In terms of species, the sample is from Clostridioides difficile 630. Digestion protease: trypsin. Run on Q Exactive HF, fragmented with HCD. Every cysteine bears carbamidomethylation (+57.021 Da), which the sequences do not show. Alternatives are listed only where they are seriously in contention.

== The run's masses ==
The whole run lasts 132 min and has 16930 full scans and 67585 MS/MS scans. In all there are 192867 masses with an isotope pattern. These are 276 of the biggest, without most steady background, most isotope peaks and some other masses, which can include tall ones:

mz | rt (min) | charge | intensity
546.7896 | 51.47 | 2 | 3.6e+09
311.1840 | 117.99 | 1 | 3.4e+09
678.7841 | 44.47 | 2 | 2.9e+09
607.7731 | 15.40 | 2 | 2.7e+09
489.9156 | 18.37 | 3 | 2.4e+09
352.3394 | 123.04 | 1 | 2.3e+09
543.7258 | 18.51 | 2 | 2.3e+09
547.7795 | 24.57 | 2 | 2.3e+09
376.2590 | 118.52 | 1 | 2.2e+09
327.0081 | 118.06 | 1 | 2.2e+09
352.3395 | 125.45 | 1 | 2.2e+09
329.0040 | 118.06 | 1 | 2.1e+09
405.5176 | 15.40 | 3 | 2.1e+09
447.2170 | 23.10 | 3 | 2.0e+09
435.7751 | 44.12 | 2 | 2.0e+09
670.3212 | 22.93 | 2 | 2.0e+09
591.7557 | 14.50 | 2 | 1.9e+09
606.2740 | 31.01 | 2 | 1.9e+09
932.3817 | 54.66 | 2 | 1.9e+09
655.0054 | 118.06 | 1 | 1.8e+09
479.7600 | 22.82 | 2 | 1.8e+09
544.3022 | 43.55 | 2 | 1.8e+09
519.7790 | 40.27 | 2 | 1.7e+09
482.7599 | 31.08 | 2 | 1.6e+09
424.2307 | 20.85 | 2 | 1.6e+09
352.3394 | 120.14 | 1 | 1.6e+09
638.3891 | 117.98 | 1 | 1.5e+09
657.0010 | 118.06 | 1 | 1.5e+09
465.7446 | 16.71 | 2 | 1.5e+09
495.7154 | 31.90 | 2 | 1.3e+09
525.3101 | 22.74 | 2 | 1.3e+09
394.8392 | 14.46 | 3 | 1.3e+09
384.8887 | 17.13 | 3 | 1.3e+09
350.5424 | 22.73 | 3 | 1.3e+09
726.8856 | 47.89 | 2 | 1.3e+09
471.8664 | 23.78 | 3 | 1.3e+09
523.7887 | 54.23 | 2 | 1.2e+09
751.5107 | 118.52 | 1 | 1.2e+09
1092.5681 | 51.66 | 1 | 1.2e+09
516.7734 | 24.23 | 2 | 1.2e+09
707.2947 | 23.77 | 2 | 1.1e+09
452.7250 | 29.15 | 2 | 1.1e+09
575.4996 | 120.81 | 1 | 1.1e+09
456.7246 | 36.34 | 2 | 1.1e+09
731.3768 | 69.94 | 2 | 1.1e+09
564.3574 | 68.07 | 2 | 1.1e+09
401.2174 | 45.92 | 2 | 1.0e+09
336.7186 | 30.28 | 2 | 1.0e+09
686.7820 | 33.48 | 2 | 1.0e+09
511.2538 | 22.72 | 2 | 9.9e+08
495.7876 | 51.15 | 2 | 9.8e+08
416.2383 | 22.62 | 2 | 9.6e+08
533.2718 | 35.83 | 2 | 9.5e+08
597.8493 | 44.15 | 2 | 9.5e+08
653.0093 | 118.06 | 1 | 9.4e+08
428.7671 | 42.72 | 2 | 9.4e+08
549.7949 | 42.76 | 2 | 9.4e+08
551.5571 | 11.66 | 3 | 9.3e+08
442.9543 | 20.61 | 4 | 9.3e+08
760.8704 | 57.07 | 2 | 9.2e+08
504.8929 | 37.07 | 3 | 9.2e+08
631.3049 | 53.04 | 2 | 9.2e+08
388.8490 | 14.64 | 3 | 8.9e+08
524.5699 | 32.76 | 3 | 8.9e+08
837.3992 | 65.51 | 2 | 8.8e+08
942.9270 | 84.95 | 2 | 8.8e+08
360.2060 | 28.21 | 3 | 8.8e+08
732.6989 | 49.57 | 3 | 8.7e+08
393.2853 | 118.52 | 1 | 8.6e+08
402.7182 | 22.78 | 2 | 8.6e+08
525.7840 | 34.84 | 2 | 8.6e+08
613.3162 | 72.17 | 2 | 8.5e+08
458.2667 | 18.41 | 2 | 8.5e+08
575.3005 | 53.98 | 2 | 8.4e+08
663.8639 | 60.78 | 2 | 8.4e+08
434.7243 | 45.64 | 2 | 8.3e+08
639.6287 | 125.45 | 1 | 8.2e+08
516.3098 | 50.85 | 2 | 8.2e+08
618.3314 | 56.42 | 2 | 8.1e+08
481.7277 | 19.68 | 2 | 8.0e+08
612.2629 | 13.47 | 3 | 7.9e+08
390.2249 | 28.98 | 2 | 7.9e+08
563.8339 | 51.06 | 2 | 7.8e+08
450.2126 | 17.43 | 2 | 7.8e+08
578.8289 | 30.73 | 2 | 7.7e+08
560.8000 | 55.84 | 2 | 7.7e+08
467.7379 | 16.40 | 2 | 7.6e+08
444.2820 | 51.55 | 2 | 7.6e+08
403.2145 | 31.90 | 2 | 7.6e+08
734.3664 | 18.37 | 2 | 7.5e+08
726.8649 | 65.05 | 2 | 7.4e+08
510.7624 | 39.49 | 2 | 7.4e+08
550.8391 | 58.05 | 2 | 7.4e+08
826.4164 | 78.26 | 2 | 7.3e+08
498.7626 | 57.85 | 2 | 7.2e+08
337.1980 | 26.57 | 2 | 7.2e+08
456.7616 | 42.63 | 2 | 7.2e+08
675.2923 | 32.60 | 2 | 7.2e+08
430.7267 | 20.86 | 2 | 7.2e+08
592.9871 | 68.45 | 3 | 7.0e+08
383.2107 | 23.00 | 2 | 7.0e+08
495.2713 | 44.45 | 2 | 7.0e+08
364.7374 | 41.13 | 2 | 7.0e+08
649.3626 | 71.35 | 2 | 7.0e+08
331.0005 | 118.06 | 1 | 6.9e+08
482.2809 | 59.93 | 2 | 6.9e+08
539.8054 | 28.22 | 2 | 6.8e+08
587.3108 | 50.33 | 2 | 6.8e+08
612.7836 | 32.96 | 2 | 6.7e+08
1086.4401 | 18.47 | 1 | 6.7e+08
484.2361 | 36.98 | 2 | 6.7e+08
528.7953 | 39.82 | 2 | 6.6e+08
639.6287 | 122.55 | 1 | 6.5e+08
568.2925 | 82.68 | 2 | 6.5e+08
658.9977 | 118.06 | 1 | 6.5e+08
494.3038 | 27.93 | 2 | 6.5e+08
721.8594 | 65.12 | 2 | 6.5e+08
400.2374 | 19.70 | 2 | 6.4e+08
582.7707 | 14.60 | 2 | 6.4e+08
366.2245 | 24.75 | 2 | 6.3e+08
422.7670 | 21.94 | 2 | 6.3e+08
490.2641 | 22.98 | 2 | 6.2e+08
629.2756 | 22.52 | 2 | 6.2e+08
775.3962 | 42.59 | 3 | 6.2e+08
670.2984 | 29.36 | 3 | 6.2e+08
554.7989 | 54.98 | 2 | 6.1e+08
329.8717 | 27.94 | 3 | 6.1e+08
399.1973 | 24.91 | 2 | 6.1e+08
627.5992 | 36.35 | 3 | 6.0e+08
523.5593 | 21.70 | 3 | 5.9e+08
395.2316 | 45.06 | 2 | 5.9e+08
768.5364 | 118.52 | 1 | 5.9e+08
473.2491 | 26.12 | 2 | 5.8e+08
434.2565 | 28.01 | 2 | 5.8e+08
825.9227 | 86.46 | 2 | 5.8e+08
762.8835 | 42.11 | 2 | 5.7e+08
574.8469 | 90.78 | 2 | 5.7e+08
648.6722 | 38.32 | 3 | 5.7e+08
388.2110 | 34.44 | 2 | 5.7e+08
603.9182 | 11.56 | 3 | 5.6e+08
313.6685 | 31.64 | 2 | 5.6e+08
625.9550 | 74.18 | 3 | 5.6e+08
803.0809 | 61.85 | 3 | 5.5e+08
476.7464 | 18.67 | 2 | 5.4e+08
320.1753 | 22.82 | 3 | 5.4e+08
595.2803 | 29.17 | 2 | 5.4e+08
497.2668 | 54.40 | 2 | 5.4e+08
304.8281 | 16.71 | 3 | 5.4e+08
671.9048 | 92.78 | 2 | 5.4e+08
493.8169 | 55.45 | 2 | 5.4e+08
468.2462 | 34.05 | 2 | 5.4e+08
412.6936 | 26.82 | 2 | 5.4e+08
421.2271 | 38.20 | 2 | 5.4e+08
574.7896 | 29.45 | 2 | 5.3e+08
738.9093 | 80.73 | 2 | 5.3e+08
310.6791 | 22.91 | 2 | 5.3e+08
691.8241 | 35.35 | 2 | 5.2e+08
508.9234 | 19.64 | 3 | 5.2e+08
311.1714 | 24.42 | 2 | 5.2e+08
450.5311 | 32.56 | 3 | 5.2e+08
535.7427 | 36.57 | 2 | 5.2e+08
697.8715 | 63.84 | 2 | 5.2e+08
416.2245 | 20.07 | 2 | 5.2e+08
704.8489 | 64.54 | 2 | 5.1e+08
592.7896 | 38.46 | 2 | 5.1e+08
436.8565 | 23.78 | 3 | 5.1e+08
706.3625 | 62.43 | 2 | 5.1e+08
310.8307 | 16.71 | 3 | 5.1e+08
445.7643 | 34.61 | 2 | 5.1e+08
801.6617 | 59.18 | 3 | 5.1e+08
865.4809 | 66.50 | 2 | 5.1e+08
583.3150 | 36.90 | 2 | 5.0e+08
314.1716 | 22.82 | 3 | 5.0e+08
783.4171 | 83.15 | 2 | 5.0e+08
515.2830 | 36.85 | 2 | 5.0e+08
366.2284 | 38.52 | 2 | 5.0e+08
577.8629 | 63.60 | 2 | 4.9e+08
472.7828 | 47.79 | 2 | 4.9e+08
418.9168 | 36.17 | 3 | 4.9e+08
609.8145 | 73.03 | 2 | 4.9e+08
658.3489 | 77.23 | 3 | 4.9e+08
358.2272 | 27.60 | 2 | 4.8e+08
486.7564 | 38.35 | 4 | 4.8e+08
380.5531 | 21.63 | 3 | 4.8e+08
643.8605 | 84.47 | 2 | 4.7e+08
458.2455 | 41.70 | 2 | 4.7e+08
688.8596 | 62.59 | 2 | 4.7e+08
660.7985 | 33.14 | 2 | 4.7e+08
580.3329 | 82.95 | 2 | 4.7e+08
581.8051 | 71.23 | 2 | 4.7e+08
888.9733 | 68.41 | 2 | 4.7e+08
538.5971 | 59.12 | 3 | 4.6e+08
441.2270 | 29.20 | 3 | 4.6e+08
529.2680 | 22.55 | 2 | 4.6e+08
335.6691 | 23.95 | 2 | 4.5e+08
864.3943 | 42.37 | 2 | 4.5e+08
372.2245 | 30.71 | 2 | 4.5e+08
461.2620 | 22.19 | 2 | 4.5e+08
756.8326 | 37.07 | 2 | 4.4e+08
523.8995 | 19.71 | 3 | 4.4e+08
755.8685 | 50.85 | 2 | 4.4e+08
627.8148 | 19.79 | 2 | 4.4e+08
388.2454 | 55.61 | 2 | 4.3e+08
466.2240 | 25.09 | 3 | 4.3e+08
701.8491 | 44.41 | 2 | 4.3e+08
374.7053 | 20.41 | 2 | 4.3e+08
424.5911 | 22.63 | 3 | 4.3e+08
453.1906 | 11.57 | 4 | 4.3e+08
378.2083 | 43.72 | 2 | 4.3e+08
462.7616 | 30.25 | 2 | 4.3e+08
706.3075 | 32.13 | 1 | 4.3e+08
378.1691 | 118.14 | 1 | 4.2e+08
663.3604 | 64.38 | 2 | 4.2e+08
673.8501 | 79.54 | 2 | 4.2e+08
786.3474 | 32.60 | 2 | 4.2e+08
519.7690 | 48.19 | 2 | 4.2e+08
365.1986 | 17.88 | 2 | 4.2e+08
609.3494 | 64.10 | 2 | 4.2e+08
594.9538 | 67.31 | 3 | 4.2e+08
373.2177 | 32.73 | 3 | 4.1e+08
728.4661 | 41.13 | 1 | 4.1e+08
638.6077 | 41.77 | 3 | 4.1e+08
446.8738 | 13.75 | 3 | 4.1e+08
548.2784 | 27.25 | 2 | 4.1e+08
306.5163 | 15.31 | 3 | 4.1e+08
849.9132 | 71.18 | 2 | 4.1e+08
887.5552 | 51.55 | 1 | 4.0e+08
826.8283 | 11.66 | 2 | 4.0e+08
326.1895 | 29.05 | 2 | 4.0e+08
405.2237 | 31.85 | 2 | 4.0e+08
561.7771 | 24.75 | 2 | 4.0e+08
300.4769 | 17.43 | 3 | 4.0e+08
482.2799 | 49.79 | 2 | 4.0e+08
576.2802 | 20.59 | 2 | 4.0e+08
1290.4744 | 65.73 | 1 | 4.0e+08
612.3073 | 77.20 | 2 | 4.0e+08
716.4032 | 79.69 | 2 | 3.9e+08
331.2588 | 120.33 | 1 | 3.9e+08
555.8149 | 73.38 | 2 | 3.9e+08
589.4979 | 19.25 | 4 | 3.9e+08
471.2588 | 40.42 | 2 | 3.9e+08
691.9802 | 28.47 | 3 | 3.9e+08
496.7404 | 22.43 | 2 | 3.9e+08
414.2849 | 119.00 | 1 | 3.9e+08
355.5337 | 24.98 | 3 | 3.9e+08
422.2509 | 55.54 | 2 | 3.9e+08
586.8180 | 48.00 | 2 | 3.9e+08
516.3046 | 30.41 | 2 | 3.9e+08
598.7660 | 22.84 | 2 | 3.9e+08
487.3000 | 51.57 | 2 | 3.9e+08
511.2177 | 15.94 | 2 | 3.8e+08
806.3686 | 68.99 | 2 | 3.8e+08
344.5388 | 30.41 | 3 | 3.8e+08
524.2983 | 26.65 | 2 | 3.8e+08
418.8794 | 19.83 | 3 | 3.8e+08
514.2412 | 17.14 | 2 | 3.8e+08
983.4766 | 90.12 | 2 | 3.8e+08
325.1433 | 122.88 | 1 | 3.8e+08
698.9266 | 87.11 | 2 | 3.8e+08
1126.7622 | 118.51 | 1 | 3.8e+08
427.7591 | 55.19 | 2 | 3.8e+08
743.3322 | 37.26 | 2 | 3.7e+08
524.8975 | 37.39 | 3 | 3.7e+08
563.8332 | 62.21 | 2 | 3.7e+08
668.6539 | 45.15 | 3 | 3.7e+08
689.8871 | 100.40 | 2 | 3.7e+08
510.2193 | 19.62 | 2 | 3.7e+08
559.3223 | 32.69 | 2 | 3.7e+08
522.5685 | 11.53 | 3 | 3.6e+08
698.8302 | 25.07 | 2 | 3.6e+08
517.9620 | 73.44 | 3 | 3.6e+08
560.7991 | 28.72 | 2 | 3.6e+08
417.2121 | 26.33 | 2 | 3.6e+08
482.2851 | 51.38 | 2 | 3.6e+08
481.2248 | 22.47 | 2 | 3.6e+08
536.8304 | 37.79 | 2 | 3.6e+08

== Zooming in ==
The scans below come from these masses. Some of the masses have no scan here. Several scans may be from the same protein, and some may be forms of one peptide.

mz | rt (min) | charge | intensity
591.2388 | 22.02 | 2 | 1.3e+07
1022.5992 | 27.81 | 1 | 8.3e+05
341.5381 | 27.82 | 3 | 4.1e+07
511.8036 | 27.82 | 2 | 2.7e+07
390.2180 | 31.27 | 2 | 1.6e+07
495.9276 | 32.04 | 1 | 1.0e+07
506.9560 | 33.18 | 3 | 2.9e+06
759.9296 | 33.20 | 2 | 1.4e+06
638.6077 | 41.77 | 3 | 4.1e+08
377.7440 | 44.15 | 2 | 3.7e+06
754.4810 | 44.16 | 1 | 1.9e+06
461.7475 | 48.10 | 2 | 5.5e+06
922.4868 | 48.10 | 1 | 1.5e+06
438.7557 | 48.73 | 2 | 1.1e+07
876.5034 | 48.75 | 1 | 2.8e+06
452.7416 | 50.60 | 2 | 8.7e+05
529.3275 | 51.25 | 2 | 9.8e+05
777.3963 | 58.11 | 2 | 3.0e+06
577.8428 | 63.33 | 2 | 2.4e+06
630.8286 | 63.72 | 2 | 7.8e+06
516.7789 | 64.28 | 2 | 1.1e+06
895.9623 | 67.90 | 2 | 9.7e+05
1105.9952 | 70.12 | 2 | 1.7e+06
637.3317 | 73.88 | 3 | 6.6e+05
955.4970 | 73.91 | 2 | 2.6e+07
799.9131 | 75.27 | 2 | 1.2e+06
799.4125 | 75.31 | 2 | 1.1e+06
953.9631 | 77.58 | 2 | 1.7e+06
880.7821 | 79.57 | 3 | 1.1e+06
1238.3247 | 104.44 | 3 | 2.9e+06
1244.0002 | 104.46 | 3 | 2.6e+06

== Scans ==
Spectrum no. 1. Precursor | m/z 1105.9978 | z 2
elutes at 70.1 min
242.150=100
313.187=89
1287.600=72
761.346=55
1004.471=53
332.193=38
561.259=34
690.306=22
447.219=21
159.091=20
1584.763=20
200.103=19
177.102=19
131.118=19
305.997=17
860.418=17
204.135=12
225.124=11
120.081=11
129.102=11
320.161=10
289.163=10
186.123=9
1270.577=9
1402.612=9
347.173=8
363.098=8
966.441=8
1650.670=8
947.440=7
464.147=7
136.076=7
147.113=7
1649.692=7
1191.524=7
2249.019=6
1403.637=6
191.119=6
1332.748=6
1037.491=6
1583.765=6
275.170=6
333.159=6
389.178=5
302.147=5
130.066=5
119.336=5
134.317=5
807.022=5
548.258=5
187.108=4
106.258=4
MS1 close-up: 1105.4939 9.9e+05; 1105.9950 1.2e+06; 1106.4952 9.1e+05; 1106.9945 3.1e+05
What each peak is: y1 (147.11), y2 (204.14), y3 (275.17), y4 (332.19), y5 (447.22), y6 (561.26), y7 (690.31), y8 (761.35), y9 (860.42), y10 (947.44), y11 (1004.47), y13 (1287.60), y14 (1402.61), y16 (1649.69), b2 (242.15), b3 (313.19), y1-H2O (129.10), y2-H2O (186.12), y2-NH3 (187.11), y13-NH3 (1270.58), b2-NH3 (225.12), internal QA (200.10), internal AFT (320.16), internal QAF (347.17), internal SCD (363.10), internal TSCD (464.15), imm F (120.08), imm W (159.09)
Proposed peptide: IQAFTSCDPWGSVAENDGAGK isolated at M+1 (firm, 99%)

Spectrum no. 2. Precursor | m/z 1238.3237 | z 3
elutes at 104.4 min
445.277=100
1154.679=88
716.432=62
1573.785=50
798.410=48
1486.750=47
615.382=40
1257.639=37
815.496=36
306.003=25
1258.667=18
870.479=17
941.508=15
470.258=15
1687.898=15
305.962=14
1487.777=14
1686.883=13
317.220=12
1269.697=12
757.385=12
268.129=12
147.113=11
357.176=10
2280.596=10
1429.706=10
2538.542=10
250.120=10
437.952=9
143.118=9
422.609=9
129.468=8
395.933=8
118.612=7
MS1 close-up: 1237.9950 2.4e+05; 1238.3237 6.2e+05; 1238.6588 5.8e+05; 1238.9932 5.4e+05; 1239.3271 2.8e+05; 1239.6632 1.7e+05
What each peak is: y1 (147.11), y3 (317.22), y5 (445.28), y7 (615.38), y8 (716.43), y9 (815.50), y12 (1154.68), y13 (1269.70), y15 (1486.75), y16 (1573.79), y17 (1686.88), b8 (757.39), b9 (870.48), b10 (941.51), b13 (1257.64), internal GIGE (357.18), internal PSTAI (470.26), y17 isotope (1687.90)
Proposed peptide: VIGIGEMGIANTTPSTAIISVISGCDPLEVTGIGAGLK isolated at M+1 (good, 90%)

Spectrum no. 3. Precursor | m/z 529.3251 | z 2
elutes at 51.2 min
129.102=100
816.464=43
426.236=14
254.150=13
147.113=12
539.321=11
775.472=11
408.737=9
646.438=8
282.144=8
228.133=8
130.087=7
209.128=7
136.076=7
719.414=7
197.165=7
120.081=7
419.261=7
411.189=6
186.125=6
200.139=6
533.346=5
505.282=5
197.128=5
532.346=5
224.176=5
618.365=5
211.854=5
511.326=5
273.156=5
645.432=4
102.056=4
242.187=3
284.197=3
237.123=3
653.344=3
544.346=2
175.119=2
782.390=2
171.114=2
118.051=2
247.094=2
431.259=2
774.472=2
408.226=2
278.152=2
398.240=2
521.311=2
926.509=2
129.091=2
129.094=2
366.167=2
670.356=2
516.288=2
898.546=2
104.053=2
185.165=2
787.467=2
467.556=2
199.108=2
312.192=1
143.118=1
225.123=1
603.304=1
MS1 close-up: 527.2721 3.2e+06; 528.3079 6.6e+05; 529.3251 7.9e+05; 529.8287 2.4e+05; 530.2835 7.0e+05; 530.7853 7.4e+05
What each peak is: y1 (147.11), y2 (278.15), y4 (505.28), y5 (618.37), y6 (719.41), y7 (816.46), y7++ (408.74), b2 (242.19), y1-H2O (129.10), y1-NH3 (130.09), b2-H2O (224.18), internal IPT (312.19), internal PTIN (426.24), internal PTINI (539.32), internal PTINIM (670.36), imm M (104.05)
Proposed peptide: KIPTINIMK (firm, 99%)

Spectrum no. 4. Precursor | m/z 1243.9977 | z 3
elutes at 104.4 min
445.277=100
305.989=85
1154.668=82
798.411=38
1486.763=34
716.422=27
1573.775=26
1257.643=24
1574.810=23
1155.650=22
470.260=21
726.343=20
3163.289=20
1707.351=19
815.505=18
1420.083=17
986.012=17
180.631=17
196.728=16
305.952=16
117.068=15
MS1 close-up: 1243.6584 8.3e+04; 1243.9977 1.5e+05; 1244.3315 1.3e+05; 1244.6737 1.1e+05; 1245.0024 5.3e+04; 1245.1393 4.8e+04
What each peak is: y5 (445.28), y8 (716.42), y9 (815.51), y12 (1154.67), y15 (1486.76), y16 (1573.78), internal PSTAI (470.26)
Proposed peptide: VIGIGEM(+15.99)GIANTTPSTAIISVISGCDPLEVTGIGAGLK isolated at M+2 (tentative, 55%)

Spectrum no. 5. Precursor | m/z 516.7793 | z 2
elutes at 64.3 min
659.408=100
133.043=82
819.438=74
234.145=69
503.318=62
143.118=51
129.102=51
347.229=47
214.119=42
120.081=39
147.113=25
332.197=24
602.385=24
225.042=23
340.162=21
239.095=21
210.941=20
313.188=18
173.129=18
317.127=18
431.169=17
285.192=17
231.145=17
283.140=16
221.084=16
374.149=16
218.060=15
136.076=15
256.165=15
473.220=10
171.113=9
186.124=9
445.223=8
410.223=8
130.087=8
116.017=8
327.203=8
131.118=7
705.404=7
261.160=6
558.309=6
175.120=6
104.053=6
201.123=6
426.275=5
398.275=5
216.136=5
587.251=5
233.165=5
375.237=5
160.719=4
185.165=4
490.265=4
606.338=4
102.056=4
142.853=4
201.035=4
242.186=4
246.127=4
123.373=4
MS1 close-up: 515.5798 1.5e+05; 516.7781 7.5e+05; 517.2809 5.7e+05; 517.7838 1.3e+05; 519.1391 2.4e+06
What each peak is: y1 (147.11), y2 (234.15), y3 (347.23), y5 (503.32), y6 (602.39), y7 (659.41), y8 (819.44), y8++ (410.22), b2 (214.12), b3 (374.15), b4 (431.17), y1-H2O (129.10), y1-NH3 (130.09), y2-H2O (216.14), a2 (186.12), internal IS-CO (173.13), internal IS (201.12), internal CG (218.06), internal VGV (256.17), internal GVGV (313.19), internal CGV (317.13), imm C(cam) (133.04)
Proposed peptide: (+43.01)-GLCGVGVISK (good, 90%)

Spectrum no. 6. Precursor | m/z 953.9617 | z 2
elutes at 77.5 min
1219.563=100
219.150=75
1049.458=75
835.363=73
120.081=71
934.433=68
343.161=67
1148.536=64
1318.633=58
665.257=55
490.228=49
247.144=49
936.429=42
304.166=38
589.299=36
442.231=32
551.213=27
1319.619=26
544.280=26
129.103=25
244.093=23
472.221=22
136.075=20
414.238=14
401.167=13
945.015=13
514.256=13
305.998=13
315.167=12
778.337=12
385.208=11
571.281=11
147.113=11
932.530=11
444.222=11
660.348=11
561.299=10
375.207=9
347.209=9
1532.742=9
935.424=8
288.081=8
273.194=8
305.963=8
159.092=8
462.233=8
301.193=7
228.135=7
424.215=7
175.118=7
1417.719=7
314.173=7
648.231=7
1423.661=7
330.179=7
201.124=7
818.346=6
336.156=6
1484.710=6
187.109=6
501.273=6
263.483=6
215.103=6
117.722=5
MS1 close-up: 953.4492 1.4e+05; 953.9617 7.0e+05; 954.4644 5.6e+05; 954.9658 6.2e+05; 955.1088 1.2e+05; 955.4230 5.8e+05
What each peak is: y1 (147.11), y4 (551.21), y5 (665.26), y6 (778.34), y7 (835.36), y8 (934.43), y9 (1049.46), y10 (1148.54), y11 (1219.56), y12 (1318.63), y14 (1532.74), b2 (247.14), b3 (304.17), b4 (375.21), b5 (490.23), b6 (589.30), y1-H2O (129.10), y5-NH3 (648.23), b5-H2O (472.22), b6-H2O (571.28), a2 (219.15), a4 (347.21), a5 (462.23), a6 (561.30), internal DV-CO (187.11), internal DV (215.10), internal IN (228.14), internal GAD (244.09), internal DVV (314.17), internal VGAD (343.16), internal ADVV (385.21), imm F (120.08)
Proposed peptide: FVGADVVAVDVGINCDEK (firm, 99%)

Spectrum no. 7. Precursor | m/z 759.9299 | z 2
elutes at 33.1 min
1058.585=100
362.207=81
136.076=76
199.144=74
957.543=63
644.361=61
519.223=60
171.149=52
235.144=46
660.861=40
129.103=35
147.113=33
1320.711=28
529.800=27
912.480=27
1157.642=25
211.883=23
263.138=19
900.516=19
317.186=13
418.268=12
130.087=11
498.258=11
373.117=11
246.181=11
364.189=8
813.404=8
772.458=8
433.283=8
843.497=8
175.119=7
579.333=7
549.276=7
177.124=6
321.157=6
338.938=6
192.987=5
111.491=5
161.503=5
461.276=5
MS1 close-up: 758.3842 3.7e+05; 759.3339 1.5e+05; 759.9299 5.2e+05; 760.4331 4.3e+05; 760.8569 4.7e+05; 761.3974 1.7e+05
What each peak is: y1 (147.11), y2 (246.18), y4 (418.27), y6 (644.36), y7 (772.46), y8 (843.50), y9 (900.52), y10 (957.54), y11 (1058.59), y11++ (529.80), y12 (1157.64), y12++ (579.33), y13 (1320.71), y13++ (660.86), b2 (199.14), b3 (362.21), b4 (461.28), y1-H2O (129.10), y1-NH3 (130.09), a2 (171.15), a4 (433.28), internal VY-CO (235.14), internal VY (263.14), internal YVT (364.19), internal PETAV (498.26), imm Y (136.08)
Proposed peptide: VVYVTGGAKPETAVK (firm, 99%)

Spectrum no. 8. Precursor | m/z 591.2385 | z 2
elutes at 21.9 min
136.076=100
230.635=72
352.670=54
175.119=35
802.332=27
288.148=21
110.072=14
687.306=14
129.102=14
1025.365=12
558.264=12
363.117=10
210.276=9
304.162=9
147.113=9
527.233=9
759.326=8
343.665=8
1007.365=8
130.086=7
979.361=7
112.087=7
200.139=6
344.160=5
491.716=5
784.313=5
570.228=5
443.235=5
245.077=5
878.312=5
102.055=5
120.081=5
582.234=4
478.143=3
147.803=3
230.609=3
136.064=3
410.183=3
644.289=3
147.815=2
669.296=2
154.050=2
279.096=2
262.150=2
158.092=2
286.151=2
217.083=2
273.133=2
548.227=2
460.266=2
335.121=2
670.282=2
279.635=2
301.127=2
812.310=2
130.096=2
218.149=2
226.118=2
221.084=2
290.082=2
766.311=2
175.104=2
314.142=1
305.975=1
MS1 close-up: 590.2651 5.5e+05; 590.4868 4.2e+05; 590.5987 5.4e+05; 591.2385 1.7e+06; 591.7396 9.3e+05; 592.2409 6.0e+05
What each peak is: no assignments
Proposed peptide: not identified

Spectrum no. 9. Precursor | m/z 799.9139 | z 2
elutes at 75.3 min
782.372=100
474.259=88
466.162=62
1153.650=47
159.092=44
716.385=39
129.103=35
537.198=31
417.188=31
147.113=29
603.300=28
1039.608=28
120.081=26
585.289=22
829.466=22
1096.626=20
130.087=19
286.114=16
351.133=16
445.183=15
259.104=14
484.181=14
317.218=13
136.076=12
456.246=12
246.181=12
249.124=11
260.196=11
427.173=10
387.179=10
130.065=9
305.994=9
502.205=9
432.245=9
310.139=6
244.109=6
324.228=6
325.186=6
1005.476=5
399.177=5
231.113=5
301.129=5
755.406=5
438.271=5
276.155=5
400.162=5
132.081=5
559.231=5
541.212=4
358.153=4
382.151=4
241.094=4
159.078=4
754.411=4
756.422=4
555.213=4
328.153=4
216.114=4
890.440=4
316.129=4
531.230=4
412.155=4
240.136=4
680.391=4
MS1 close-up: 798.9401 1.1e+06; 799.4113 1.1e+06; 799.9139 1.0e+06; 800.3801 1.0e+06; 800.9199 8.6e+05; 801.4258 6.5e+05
What each peak is: y1 (147.11), y2 (276.16), y4 (474.26), y5 (603.30), y6 (716.39), y7 (829.47), y9 (1039.61), y10 (1096.63), y11 (1153.65), b4 (259.10), b5 (445.18), b6 (502.21), b7 (559.23), y1-H2O (129.10), y1-NH3 (130.09), y4-H2O (456.25), y5-H2O (585.29), b4-H2O (241.09), b5-H2O (427.17), b7-H2O (541.21), a5 (417.19), a7 (531.23), internal GW-CO (216.11), internal GW (244.11), internal GGW (301.13), internal EPT-H2O (310.14), internal PLI (324.23), internal GGPL (325.19), internal EPT (328.15), internal GGWG (358.15), imm W (159.09)
Proposed peptide: GSGGWGGPLIIEPTEK isolated at M+1 (firm, 99%)

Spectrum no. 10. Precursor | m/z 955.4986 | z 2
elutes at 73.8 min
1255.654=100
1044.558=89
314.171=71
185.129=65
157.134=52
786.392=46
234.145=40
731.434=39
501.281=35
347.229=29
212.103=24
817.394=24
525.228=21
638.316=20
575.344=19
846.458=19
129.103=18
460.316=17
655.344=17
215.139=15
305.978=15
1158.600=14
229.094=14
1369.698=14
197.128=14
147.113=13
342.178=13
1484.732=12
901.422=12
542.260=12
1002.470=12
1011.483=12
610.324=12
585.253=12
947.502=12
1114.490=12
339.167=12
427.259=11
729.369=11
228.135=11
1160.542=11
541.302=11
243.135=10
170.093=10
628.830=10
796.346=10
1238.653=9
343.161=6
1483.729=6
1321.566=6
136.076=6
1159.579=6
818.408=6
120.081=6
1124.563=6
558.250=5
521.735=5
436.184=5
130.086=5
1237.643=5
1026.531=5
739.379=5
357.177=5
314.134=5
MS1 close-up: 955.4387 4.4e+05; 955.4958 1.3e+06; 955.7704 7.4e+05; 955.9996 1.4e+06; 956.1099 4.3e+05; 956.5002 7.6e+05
What each peak is: y1 (147.11), y2 (234.15), y3 (347.23), y4 (460.32), y5 (575.34), y7 (731.43), y8 (846.46), y9 (947.50), y10 (1044.56), y11 (1158.60), y12 (1255.65), y13 (1369.70), y14 (1483.73), b2 (185.13), b3 (314.17), b4 (427.26), b5 (541.30), b6 (655.34), y1-H2O (129.10), y1-NH3 (130.09), y12-H2O (1237.64), b6-NH3 (638.32), a2 (157.13), internal NP (212.10), internal IE-CO (215.14), internal IN (228.14), internal NN (229.09), internal IE (243.14), internal PTD (314.13), internal EIN-H2O (339.17), internal INN (342.18), internal EIN (357.18), internal PNPTD (525.23), internal PTDGVD (585.25)
Proposed peptide: AIEINNPNPTDGVDILSK (firm, 99%)

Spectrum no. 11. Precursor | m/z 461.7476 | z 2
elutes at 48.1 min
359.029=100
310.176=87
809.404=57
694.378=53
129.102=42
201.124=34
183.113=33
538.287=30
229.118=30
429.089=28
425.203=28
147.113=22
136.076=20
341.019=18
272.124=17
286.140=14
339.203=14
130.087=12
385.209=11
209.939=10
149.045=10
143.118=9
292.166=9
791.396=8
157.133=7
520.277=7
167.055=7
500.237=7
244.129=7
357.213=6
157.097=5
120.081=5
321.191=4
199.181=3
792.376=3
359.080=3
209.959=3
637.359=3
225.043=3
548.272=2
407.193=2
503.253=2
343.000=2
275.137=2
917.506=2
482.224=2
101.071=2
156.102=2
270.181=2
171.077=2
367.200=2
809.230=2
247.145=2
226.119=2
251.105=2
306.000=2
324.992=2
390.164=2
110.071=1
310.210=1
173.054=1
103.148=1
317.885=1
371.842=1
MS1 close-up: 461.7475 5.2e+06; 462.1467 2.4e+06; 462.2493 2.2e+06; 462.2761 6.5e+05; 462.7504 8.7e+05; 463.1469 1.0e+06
What each peak is: y1 (147.11), y2 (310.18), y3 (425.20), y4 (538.29), y5 (637.36), y6 (694.38), y7 (809.40), b2 (229.12), b3 (286.14), b4 (385.21), y1-H2O (129.10), y1-NH3 (130.09), y2-H2O (292.17), y3-H2O (407.19), y4-H2O (520.28), y7-H2O (791.40), y7-NH3 (792.38), b4-H2O (367.20), a2 (201.12), a4 (357.21), internal GV (157.10), internal GVL (270.18), internal DGV (272.12), imm Y (136.08)
Proposed peptide: LDGVLDYK (firm, 99%)

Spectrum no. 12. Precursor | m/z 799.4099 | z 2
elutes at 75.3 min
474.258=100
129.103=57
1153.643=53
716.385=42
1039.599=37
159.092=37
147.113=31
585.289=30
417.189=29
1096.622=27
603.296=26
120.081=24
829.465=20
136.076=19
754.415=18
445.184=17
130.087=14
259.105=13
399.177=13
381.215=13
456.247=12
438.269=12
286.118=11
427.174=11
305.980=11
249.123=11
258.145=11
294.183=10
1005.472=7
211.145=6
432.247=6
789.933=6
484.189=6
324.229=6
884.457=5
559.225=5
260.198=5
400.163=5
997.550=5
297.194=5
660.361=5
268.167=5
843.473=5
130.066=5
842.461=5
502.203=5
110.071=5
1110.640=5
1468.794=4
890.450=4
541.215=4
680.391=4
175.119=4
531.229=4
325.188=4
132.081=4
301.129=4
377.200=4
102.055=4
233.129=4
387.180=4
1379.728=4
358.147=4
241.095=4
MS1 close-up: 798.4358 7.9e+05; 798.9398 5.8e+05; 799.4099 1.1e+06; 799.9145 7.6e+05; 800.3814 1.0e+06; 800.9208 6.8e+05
What each peak is: y1 (147.11), y3 (377.20), y4 (474.26), y5 (603.30), y6 (716.39), y7 (829.47), y9 (1039.60), y10 (1096.62), y11 (1153.64), b4 (259.11), b5 (445.18), b6 (502.20), b7 (559.23), y1-H2O (129.10), y1-NH3 (130.09), y2-H2O (258.15), y4-H2O (456.25), y5-H2O (585.29), y13-NH3 (1379.73), b4-H2O (241.10), b5-H2O (427.17), b6-H2O (484.19), b7-H2O (541.22), a5 (417.19), a7 (531.23), internal PL (211.15), internal GPL (268.17), internal GGW (301.13), internal PLI (324.23), internal GGPL (325.19), internal GGWG (358.15), imm E (102.06), imm W (159.09)
Proposed peptide: GSGGWGGPLIIEPTEK (good, 90%)

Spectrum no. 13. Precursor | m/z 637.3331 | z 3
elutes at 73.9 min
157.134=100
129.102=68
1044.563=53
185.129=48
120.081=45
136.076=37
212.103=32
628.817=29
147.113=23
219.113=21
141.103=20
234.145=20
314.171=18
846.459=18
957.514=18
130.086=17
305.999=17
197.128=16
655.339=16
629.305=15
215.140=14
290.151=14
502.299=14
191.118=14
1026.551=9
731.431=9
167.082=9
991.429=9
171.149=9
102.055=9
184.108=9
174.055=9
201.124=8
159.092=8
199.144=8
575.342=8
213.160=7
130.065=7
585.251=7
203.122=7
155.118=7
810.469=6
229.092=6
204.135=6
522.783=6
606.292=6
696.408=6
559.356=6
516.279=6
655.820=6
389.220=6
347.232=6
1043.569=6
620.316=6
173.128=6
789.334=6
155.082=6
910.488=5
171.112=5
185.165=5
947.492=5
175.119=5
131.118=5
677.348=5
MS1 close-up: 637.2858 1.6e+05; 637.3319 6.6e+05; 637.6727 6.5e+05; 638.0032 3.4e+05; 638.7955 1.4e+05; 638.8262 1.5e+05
The same neutral mass as scan 10, in a different charge state and at about the same time. Recurring here: scan 10's b6, y1, y2, y3, y5, y7, y8 and y10.
What each peak is: y1 (147.11), y2 (234.15), y3 (347.23), y5 (575.34), y7 (731.43), y8 (846.46), y10 (1044.56), y10++ (522.78), b2 (185.13), b3 (314.17), b6 (655.34), y1-H2O (129.10), y1-NH3 (130.09), y10-H2O (1026.55), a2 (157.13), internal PTDGVD (585.25), imm E (102.06)
Proposed peptide: AIEINNPNPTDGVDILSK (firm, 99%)

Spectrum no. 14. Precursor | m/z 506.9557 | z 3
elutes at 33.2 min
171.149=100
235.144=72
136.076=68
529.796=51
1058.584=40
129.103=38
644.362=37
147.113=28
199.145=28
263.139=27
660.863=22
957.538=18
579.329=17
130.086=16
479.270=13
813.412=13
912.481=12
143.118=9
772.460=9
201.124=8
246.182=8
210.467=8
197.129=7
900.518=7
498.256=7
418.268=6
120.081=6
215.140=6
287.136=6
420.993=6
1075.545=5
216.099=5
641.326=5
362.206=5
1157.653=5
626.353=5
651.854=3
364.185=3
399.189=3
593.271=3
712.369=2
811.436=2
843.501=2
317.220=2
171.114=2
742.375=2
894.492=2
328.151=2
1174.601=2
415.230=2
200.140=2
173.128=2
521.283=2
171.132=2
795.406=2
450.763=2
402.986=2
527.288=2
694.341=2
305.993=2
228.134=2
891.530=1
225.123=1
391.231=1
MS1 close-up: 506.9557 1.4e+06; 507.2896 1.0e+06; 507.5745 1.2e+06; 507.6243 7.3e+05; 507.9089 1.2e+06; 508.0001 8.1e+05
The same neutral mass as scan 7, in a different charge state and at about the same time. Shared peaks include that scan's y8, y9, y10, y11, y11++, y12, y12++ and y13++.
What each peak is: y1 (147.11), y2 (246.18), y3 (317.22), y4 (418.27), y6 (644.36), y7 (772.46), y8 (843.50), y9 (900.52), y9++ (450.76), y10 (957.54), y10++ (479.27), y11 (1058.58), y11++ (529.80), y12 (1157.65), y12++ (579.33), y13++ (660.86), b2 (199.15), b3 (362.21), y1-H2O (129.10), y1-NH3 (130.09), y4-NH3++ (201.12), y6-H2O (626.35), y11-NH3++ (521.28), y13-H2O++ (651.85), a2 (171.15), internal AV-CO (143.12), internal AV (171.11), internal AK (200.14), internal TGG (216.10), internal VY-CO (235.14), internal VY (263.14), internal TGGA (287.14), internal PET (328.15), internal YVT (364.19), internal PETA (399.19), internal PETAV (498.26), imm Y (136.08)
Proposed peptide: VVYVTGGAKPETAVK (firm, 99%)

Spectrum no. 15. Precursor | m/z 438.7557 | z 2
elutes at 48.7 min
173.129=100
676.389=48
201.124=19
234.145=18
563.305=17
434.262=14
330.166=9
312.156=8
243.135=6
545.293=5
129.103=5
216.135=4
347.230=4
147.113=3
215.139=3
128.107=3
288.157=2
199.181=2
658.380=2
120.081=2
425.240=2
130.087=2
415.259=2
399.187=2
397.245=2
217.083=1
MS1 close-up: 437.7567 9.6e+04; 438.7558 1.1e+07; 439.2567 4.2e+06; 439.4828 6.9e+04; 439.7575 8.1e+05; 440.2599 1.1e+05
What each peak is: y1 (147.11), y2 (234.15), y3 (347.23), y4 (434.26), y5 (563.31), y6 (676.39), b2 (201.12), y1-H2O (129.10), y1-NH3 (130.09), y2-H2O (216.14), y5-H2O (545.29), y6-H2O (658.38), b4-H2O (425.24), a2 (173.13), internal LE-CO (215.14), internal ES (217.08), internal LE (243.14), internal SIS (288.16), internal LES-H2O (312.16), internal LES (330.17)
Proposed peptide: SLLESISK (firm, 99%)

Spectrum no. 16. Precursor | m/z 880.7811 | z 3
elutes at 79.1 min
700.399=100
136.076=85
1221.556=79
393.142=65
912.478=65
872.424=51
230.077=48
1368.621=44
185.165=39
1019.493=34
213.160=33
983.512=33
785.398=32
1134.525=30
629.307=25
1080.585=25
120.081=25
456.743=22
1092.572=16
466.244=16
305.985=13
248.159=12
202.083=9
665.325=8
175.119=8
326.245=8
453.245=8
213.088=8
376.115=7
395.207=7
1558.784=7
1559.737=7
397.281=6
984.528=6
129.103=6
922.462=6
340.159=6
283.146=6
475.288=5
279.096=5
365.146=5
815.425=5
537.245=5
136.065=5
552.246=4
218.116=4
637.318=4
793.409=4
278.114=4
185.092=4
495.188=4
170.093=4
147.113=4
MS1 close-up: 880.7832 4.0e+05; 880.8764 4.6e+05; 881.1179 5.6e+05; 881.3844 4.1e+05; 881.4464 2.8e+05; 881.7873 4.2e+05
What each peak is: y1 (147.11), y2 (248.16), y4 (475.29), y6 (700.40), y7 (815.43), y8 (912.48), y8++ (456.74), y9 (983.51), b2 (213.16), b3 (326.25), b4 (397.28), b11 (1080.59), b20++ (1019.49), y1-H2O (129.10), a2 (185.17), internal PD-CO (185.09), internal PD (213.09), internal PQN (340.16), internal PQNI (453.25), internal PDPQNI (665.33), imm F (120.08), imm Y (136.08)
Proposed peptide: VIIAFAGDHGVYEEGVAPDPQNITK (firm, 99%)

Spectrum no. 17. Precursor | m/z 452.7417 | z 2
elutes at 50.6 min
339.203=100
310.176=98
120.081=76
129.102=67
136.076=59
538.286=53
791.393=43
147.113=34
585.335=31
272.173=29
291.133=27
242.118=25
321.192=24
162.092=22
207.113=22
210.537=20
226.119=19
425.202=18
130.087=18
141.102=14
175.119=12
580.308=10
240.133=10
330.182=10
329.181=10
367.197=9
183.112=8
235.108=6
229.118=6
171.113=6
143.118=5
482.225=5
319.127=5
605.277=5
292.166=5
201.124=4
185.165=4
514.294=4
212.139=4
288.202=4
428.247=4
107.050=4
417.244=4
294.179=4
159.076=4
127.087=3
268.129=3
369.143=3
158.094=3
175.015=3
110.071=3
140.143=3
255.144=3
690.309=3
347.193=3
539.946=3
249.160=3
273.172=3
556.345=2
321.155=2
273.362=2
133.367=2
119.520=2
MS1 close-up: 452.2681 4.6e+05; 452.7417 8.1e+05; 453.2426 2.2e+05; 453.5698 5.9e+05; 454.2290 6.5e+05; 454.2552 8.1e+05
Against scan 11, the neutral mass is about 18.01 Da lighter. Shared peaks include scan 11's y1, y2, y3 and y4. Moved by the same mass: scan 11's b3 to 268.13, b4 to 367.20, y7 to 791.39.
What each peak is: y1 (147.11), y2 (310.18), y3 (425.20), y4 (538.29), y7 (791.39), b3 (268.13), b4 (367.20), y1-H2O (129.10), y1-NH3 (130.09), y2-H2O (292.17), a2 (183.11), a3 (240.13), a4 (339.20), imm Y (136.08)
Proposed peptide: LD(-18.01)GVLDYK (tentative, 55%)

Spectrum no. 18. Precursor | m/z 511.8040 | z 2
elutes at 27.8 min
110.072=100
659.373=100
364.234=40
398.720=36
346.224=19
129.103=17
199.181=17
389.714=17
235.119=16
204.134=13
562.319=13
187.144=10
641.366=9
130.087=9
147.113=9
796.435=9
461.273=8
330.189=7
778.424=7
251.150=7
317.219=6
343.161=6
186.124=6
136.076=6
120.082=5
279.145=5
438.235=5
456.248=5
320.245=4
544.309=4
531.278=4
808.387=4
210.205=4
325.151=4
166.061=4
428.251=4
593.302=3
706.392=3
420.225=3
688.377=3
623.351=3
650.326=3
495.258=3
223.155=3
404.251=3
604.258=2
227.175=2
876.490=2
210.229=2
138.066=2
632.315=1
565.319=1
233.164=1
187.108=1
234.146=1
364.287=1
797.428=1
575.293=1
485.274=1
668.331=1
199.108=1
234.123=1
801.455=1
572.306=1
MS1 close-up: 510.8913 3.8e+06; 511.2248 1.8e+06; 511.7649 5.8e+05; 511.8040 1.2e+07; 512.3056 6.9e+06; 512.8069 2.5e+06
What each peak is: y1 (147.11), y2 (204.13), y3 (317.22), y4 (404.25), y5 (461.27), y6 (562.32), y7 (659.37), y7++ (330.19), y8 (796.44), y8++ (398.72), b2 (227.18), b3 (364.23), b7 (706.39), b9 (876.49), y1-H2O (129.10), y1-NH3 (130.09), y2-H2O (186.12), y2-NH3 (187.11), y6-H2O (544.31), y7-H2O (641.37), y8-H2O (778.42), y8-H2O++ (389.71), b3-H2O (346.22), b7-H2O (688.38), b8-H2O (801.46), a2 (199.18), internal PT (199.11), internal IH-CO (223.16), internal HP (235.12), internal IH (251.15), internal PTGS (343.16), internal PTGSL (456.25), imm H (110.07)
Proposed peptide: LIHPTGSLGK (firm, 99%)

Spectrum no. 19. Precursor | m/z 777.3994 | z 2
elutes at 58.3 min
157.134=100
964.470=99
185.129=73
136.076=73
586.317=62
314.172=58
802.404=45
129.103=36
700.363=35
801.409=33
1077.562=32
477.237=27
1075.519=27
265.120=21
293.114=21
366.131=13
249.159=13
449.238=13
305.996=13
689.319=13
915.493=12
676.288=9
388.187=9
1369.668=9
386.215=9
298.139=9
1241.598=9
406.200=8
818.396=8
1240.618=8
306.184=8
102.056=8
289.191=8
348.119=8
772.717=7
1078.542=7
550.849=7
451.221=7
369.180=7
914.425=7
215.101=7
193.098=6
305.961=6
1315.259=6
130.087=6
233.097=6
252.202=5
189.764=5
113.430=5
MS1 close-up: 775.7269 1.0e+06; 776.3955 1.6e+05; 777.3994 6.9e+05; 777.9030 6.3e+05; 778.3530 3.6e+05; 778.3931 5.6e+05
What each peak is: y3 (289.19), y6 (586.32), y7 (700.36), y8 (801.41), y9 (964.47), y10 (1077.56), y11 (1240.62), y12 (1369.67), b2 (185.13), b3 (314.17), b4 (477.24), y1-H2O (129.10), y1-NH3 (130.09), a2 (157.13), a4 (449.24), internal YT (265.12), internal EY (293.11), internal PAE (298.14), internal PAEA (369.18), internal IEY-H2O (388.19), internal IEY (406.20), imm E (102.06), imm Y (136.08)
Proposed peptide: AIEYIYTNPAEAAK (firm, 99%)
Looks chimeric with: YSDLCIITSDNPR, charge 2, m/z 777.37; its peaks: b3 (366.13), y3 (386.22), y6 (689.32), y7 (802.40), y8 (915.49), y9 (1075.52)

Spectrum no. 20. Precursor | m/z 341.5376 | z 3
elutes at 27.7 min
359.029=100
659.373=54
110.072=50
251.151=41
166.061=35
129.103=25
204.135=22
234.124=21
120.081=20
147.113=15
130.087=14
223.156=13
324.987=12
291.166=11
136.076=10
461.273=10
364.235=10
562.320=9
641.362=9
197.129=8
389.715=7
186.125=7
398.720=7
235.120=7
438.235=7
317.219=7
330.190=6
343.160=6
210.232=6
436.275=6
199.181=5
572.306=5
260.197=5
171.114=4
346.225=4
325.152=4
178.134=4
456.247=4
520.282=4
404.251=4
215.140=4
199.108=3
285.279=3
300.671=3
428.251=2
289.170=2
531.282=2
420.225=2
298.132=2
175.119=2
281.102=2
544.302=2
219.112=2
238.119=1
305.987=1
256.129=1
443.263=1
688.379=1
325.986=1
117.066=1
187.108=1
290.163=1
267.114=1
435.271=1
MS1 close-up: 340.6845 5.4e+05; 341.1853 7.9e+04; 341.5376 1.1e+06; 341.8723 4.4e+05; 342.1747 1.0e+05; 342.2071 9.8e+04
Same neutral mass as scan 18, in a different charge state and at about the same time. Recurring here: that scan's y2, y3, y4, y5, y6, y7, y7++ and y8++.
What each peak is: y1 (147.11), y2 (204.14), y3 (317.22), y4 (404.25), y5 (461.27), y6 (562.32), y7 (659.37), y7++ (330.19), y8++ (398.72), b3 (364.24), y1-H2O (129.10), y1-NH3 (130.09), y2-H2O (186.13), y2-NH3 (187.11), y5-H2O (443.26), y7-H2O (641.36), y8-H2O++ (389.72), b3-H2O (346.23), b7-H2O (688.38), a2 (199.18), internal PTG-H2O (238.12), internal PTG (256.13), internal PTGS (343.16), internal PTGSL (456.25), imm H (110.07)
Proposed peptide: LIHPTGSLGK (firm, 99%)

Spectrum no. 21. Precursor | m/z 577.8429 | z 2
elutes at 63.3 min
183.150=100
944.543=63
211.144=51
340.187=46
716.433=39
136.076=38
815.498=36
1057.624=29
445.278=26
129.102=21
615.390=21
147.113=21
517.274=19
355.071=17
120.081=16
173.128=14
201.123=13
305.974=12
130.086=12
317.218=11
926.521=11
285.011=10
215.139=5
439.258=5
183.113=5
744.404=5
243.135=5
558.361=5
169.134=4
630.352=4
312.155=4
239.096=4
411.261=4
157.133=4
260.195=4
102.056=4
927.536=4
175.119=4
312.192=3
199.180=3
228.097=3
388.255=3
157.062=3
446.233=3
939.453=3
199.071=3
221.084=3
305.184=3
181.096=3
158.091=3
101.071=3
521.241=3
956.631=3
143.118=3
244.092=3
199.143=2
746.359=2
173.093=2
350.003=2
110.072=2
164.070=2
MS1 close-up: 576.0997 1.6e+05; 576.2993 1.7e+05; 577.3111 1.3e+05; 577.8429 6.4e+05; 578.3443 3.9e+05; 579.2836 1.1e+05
What each peak is: y1 (147.11), y2 (260.20), y3 (317.22), y4 (388.26), y5 (445.28), y6 (558.36), y7 (615.39), y8 (716.43), y9 (815.50), y10 (944.54), y11 (1057.62), b2 (211.14), b3 (340.19), b4 (439.26), y1-H2O (129.10), y1-NH3 (130.09), y10-H2O (926.52), a2 (183.15), a3 (312.19), a4 (411.26), internal VT-CO (173.13), internal VT-H2O (183.11), internal VT (201.12), internal LE-CO (215.14), internal LE (243.14), imm E (102.06)
Proposed peptide: PLEVTGIGAGLK (firm, 99%)

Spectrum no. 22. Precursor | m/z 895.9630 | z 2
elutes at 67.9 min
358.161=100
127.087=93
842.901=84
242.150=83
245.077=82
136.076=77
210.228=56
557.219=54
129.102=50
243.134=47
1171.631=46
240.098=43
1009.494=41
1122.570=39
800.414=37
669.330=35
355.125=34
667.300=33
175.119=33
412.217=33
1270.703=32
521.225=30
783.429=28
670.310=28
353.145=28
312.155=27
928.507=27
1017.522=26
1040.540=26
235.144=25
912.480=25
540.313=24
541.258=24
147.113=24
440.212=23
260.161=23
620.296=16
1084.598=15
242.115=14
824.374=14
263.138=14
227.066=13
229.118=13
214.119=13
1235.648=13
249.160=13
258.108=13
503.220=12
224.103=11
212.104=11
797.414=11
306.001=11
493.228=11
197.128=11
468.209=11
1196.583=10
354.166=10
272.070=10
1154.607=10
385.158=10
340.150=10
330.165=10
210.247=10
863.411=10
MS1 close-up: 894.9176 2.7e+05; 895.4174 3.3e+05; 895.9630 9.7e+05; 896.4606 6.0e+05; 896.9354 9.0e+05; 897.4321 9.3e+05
What each peak is: y2 (260.16), y7 (800.41), y8 (928.51), y10 (1084.60), y11 (1171.63), y12 (1270.70), b2 (245.08), b3 (358.16), b4 (521.23), b5 (620.30), b8 (863.41), y2-H2O (242.15), y2-NH3 (243.13), y11-NH3 (1154.61), b2-H2O (227.07), b3-H2O (340.15), b4-H2O (503.22), a3 (330.17), a4 (493.23), internal PTNV (412.22), internal PTNVE (541.26), imm Y (136.08)
Proposed peptide: EDIYVSGVKPTNVEQL (firm, 99%)

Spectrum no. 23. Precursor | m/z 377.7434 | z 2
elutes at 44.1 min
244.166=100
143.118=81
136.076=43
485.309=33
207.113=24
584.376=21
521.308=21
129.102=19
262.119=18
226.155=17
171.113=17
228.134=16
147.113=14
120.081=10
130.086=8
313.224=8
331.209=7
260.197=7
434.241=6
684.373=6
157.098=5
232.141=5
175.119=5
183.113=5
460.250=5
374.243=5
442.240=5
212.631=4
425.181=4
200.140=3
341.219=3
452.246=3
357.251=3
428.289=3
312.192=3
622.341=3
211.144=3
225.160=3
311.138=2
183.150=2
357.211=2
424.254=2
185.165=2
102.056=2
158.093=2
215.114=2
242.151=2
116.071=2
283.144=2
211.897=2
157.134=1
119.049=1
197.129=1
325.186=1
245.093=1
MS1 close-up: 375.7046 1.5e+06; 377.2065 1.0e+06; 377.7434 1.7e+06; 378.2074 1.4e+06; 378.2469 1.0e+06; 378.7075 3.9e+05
What each peak is: y1 (147.11), y2 (244.17), y3 (357.25), y4 (428.29), y5 (485.31), y6 (584.38), b2 (171.11), y1-H2O (129.10), y1-NH3 (130.09), y2-H2O (226.16), a2 (143.12), internal VG (157.10), internal IP-CO (183.15), internal IP (211.14), internal VGA (228.13), internal GAI (242.15), internal LVGA (341.22)
Proposed peptide: GLVGAIPK (firm, 99%)

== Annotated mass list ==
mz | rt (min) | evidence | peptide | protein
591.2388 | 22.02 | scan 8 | no label | -
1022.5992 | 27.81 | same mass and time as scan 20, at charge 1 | LIHPTGSLGK | cobT
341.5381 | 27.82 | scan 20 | LIHPTGSLGK | cobT
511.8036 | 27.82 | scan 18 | LIHPTGSLGK | cobT
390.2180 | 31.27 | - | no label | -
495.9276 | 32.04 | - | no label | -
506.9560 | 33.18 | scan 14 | VVYVTGGAKPETAVK | srlEa
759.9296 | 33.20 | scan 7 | VVYVTGGAKPETAVK | srlEa
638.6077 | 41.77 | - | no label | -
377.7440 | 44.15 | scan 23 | GLVGAIPK | ABC-type transport system,nitrate/sulfonate/taurine extracellular solute-binding protein (Q185N5)
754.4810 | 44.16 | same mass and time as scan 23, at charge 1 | GLVGAIPK | ABC-type transport system,nitrate/sulfonate/taurine extracellular solute-binding protein (Q185N5)
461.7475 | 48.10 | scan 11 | LDGVLDYK | cobT
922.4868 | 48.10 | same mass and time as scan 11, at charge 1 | LDGVLDYK | cobT
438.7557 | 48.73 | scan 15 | SLLESISK | cobT
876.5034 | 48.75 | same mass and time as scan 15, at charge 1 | SLLESISK | cobT
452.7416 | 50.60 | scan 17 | LD(-18.01)GVLDYK (uncertain) | cobT, if the peptide is right
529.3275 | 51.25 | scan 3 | KIPTINIMK | srlEa
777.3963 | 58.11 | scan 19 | AIEYIYTNPAEAAK | ABC-type transport system,nitrate/sulfonate/taurine extracellular solute-binding protein (Q185N5)
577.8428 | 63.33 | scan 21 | PLEVTGIGAGLK | cobT
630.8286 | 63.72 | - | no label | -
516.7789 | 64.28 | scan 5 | (+43.01)-GLCGVGVISK | cobT
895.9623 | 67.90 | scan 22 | EDIYVSGVKPTNVEQL | srlEa
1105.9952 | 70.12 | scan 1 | IQAFTSCDPWGSVAENDGAGK isolated at M+1 | ABC-type transport system,nitrate/sulfonate/taurine extracellular solute-binding protein (Q185N5)
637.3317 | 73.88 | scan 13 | AIEINNPNPTDGVDILSK | cobT
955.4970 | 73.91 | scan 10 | AIEINNPNPTDGVDILSK | cobT
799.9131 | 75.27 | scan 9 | GSGGWGGPLIIEPTEK isolated at M+1 | srlEa
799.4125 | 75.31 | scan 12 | GSGGWGGPLIIEPTEK | srlEa
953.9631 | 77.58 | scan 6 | FVGADVVAVDVGINCDEK | cobT
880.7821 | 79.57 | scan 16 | VIIAFAGDHGVYEEGVAPDPQNITK | cobT
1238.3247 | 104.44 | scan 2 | VIGIGEMGIANTTPSTAIISVISGCDPLEVTGIGAGLK isolated at M+1 | cobT
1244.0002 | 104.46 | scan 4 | VIGIGEM(+15.99)GIANTTPSTAIISVISGCDPLEVTGIGAGLK isolated at M+2 (uncertain) | cobT, if the peptide is right

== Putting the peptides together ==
- Scans 1, 19 and 23: 3 peptides of ABC-type transport system,nitrate/sulfonate/taurine extracellular solute-binding protein (CD630_23650, Q185N5). These scans cover residues 98-105, 186-206 and 251-264 of its 363 residues.
- Scans 2, 5, 6, 10, 11, 13, 15, 16, 18, 20 and 21: 9 peptides of Nicotinate-nucleotide--dimethylbenzimidazole phosphoribosyltransferase (cobT, Q180T6). These scans cover residues 2-9, 29-38, 61-85, 94-129, 169-206 and 220-237 of its 348 residues. Scans 4 and 17 may belong here too.
- Scans 3, 7, 9, 12, 14 and 22: 4 peptides of PTS system, sorbitol-specific IIB N-terminal component (Glucitol) (srlEa, Q189W3). These scans cover residues 11-26, 30-44, 86-94 and 107-122 of its 122 residues.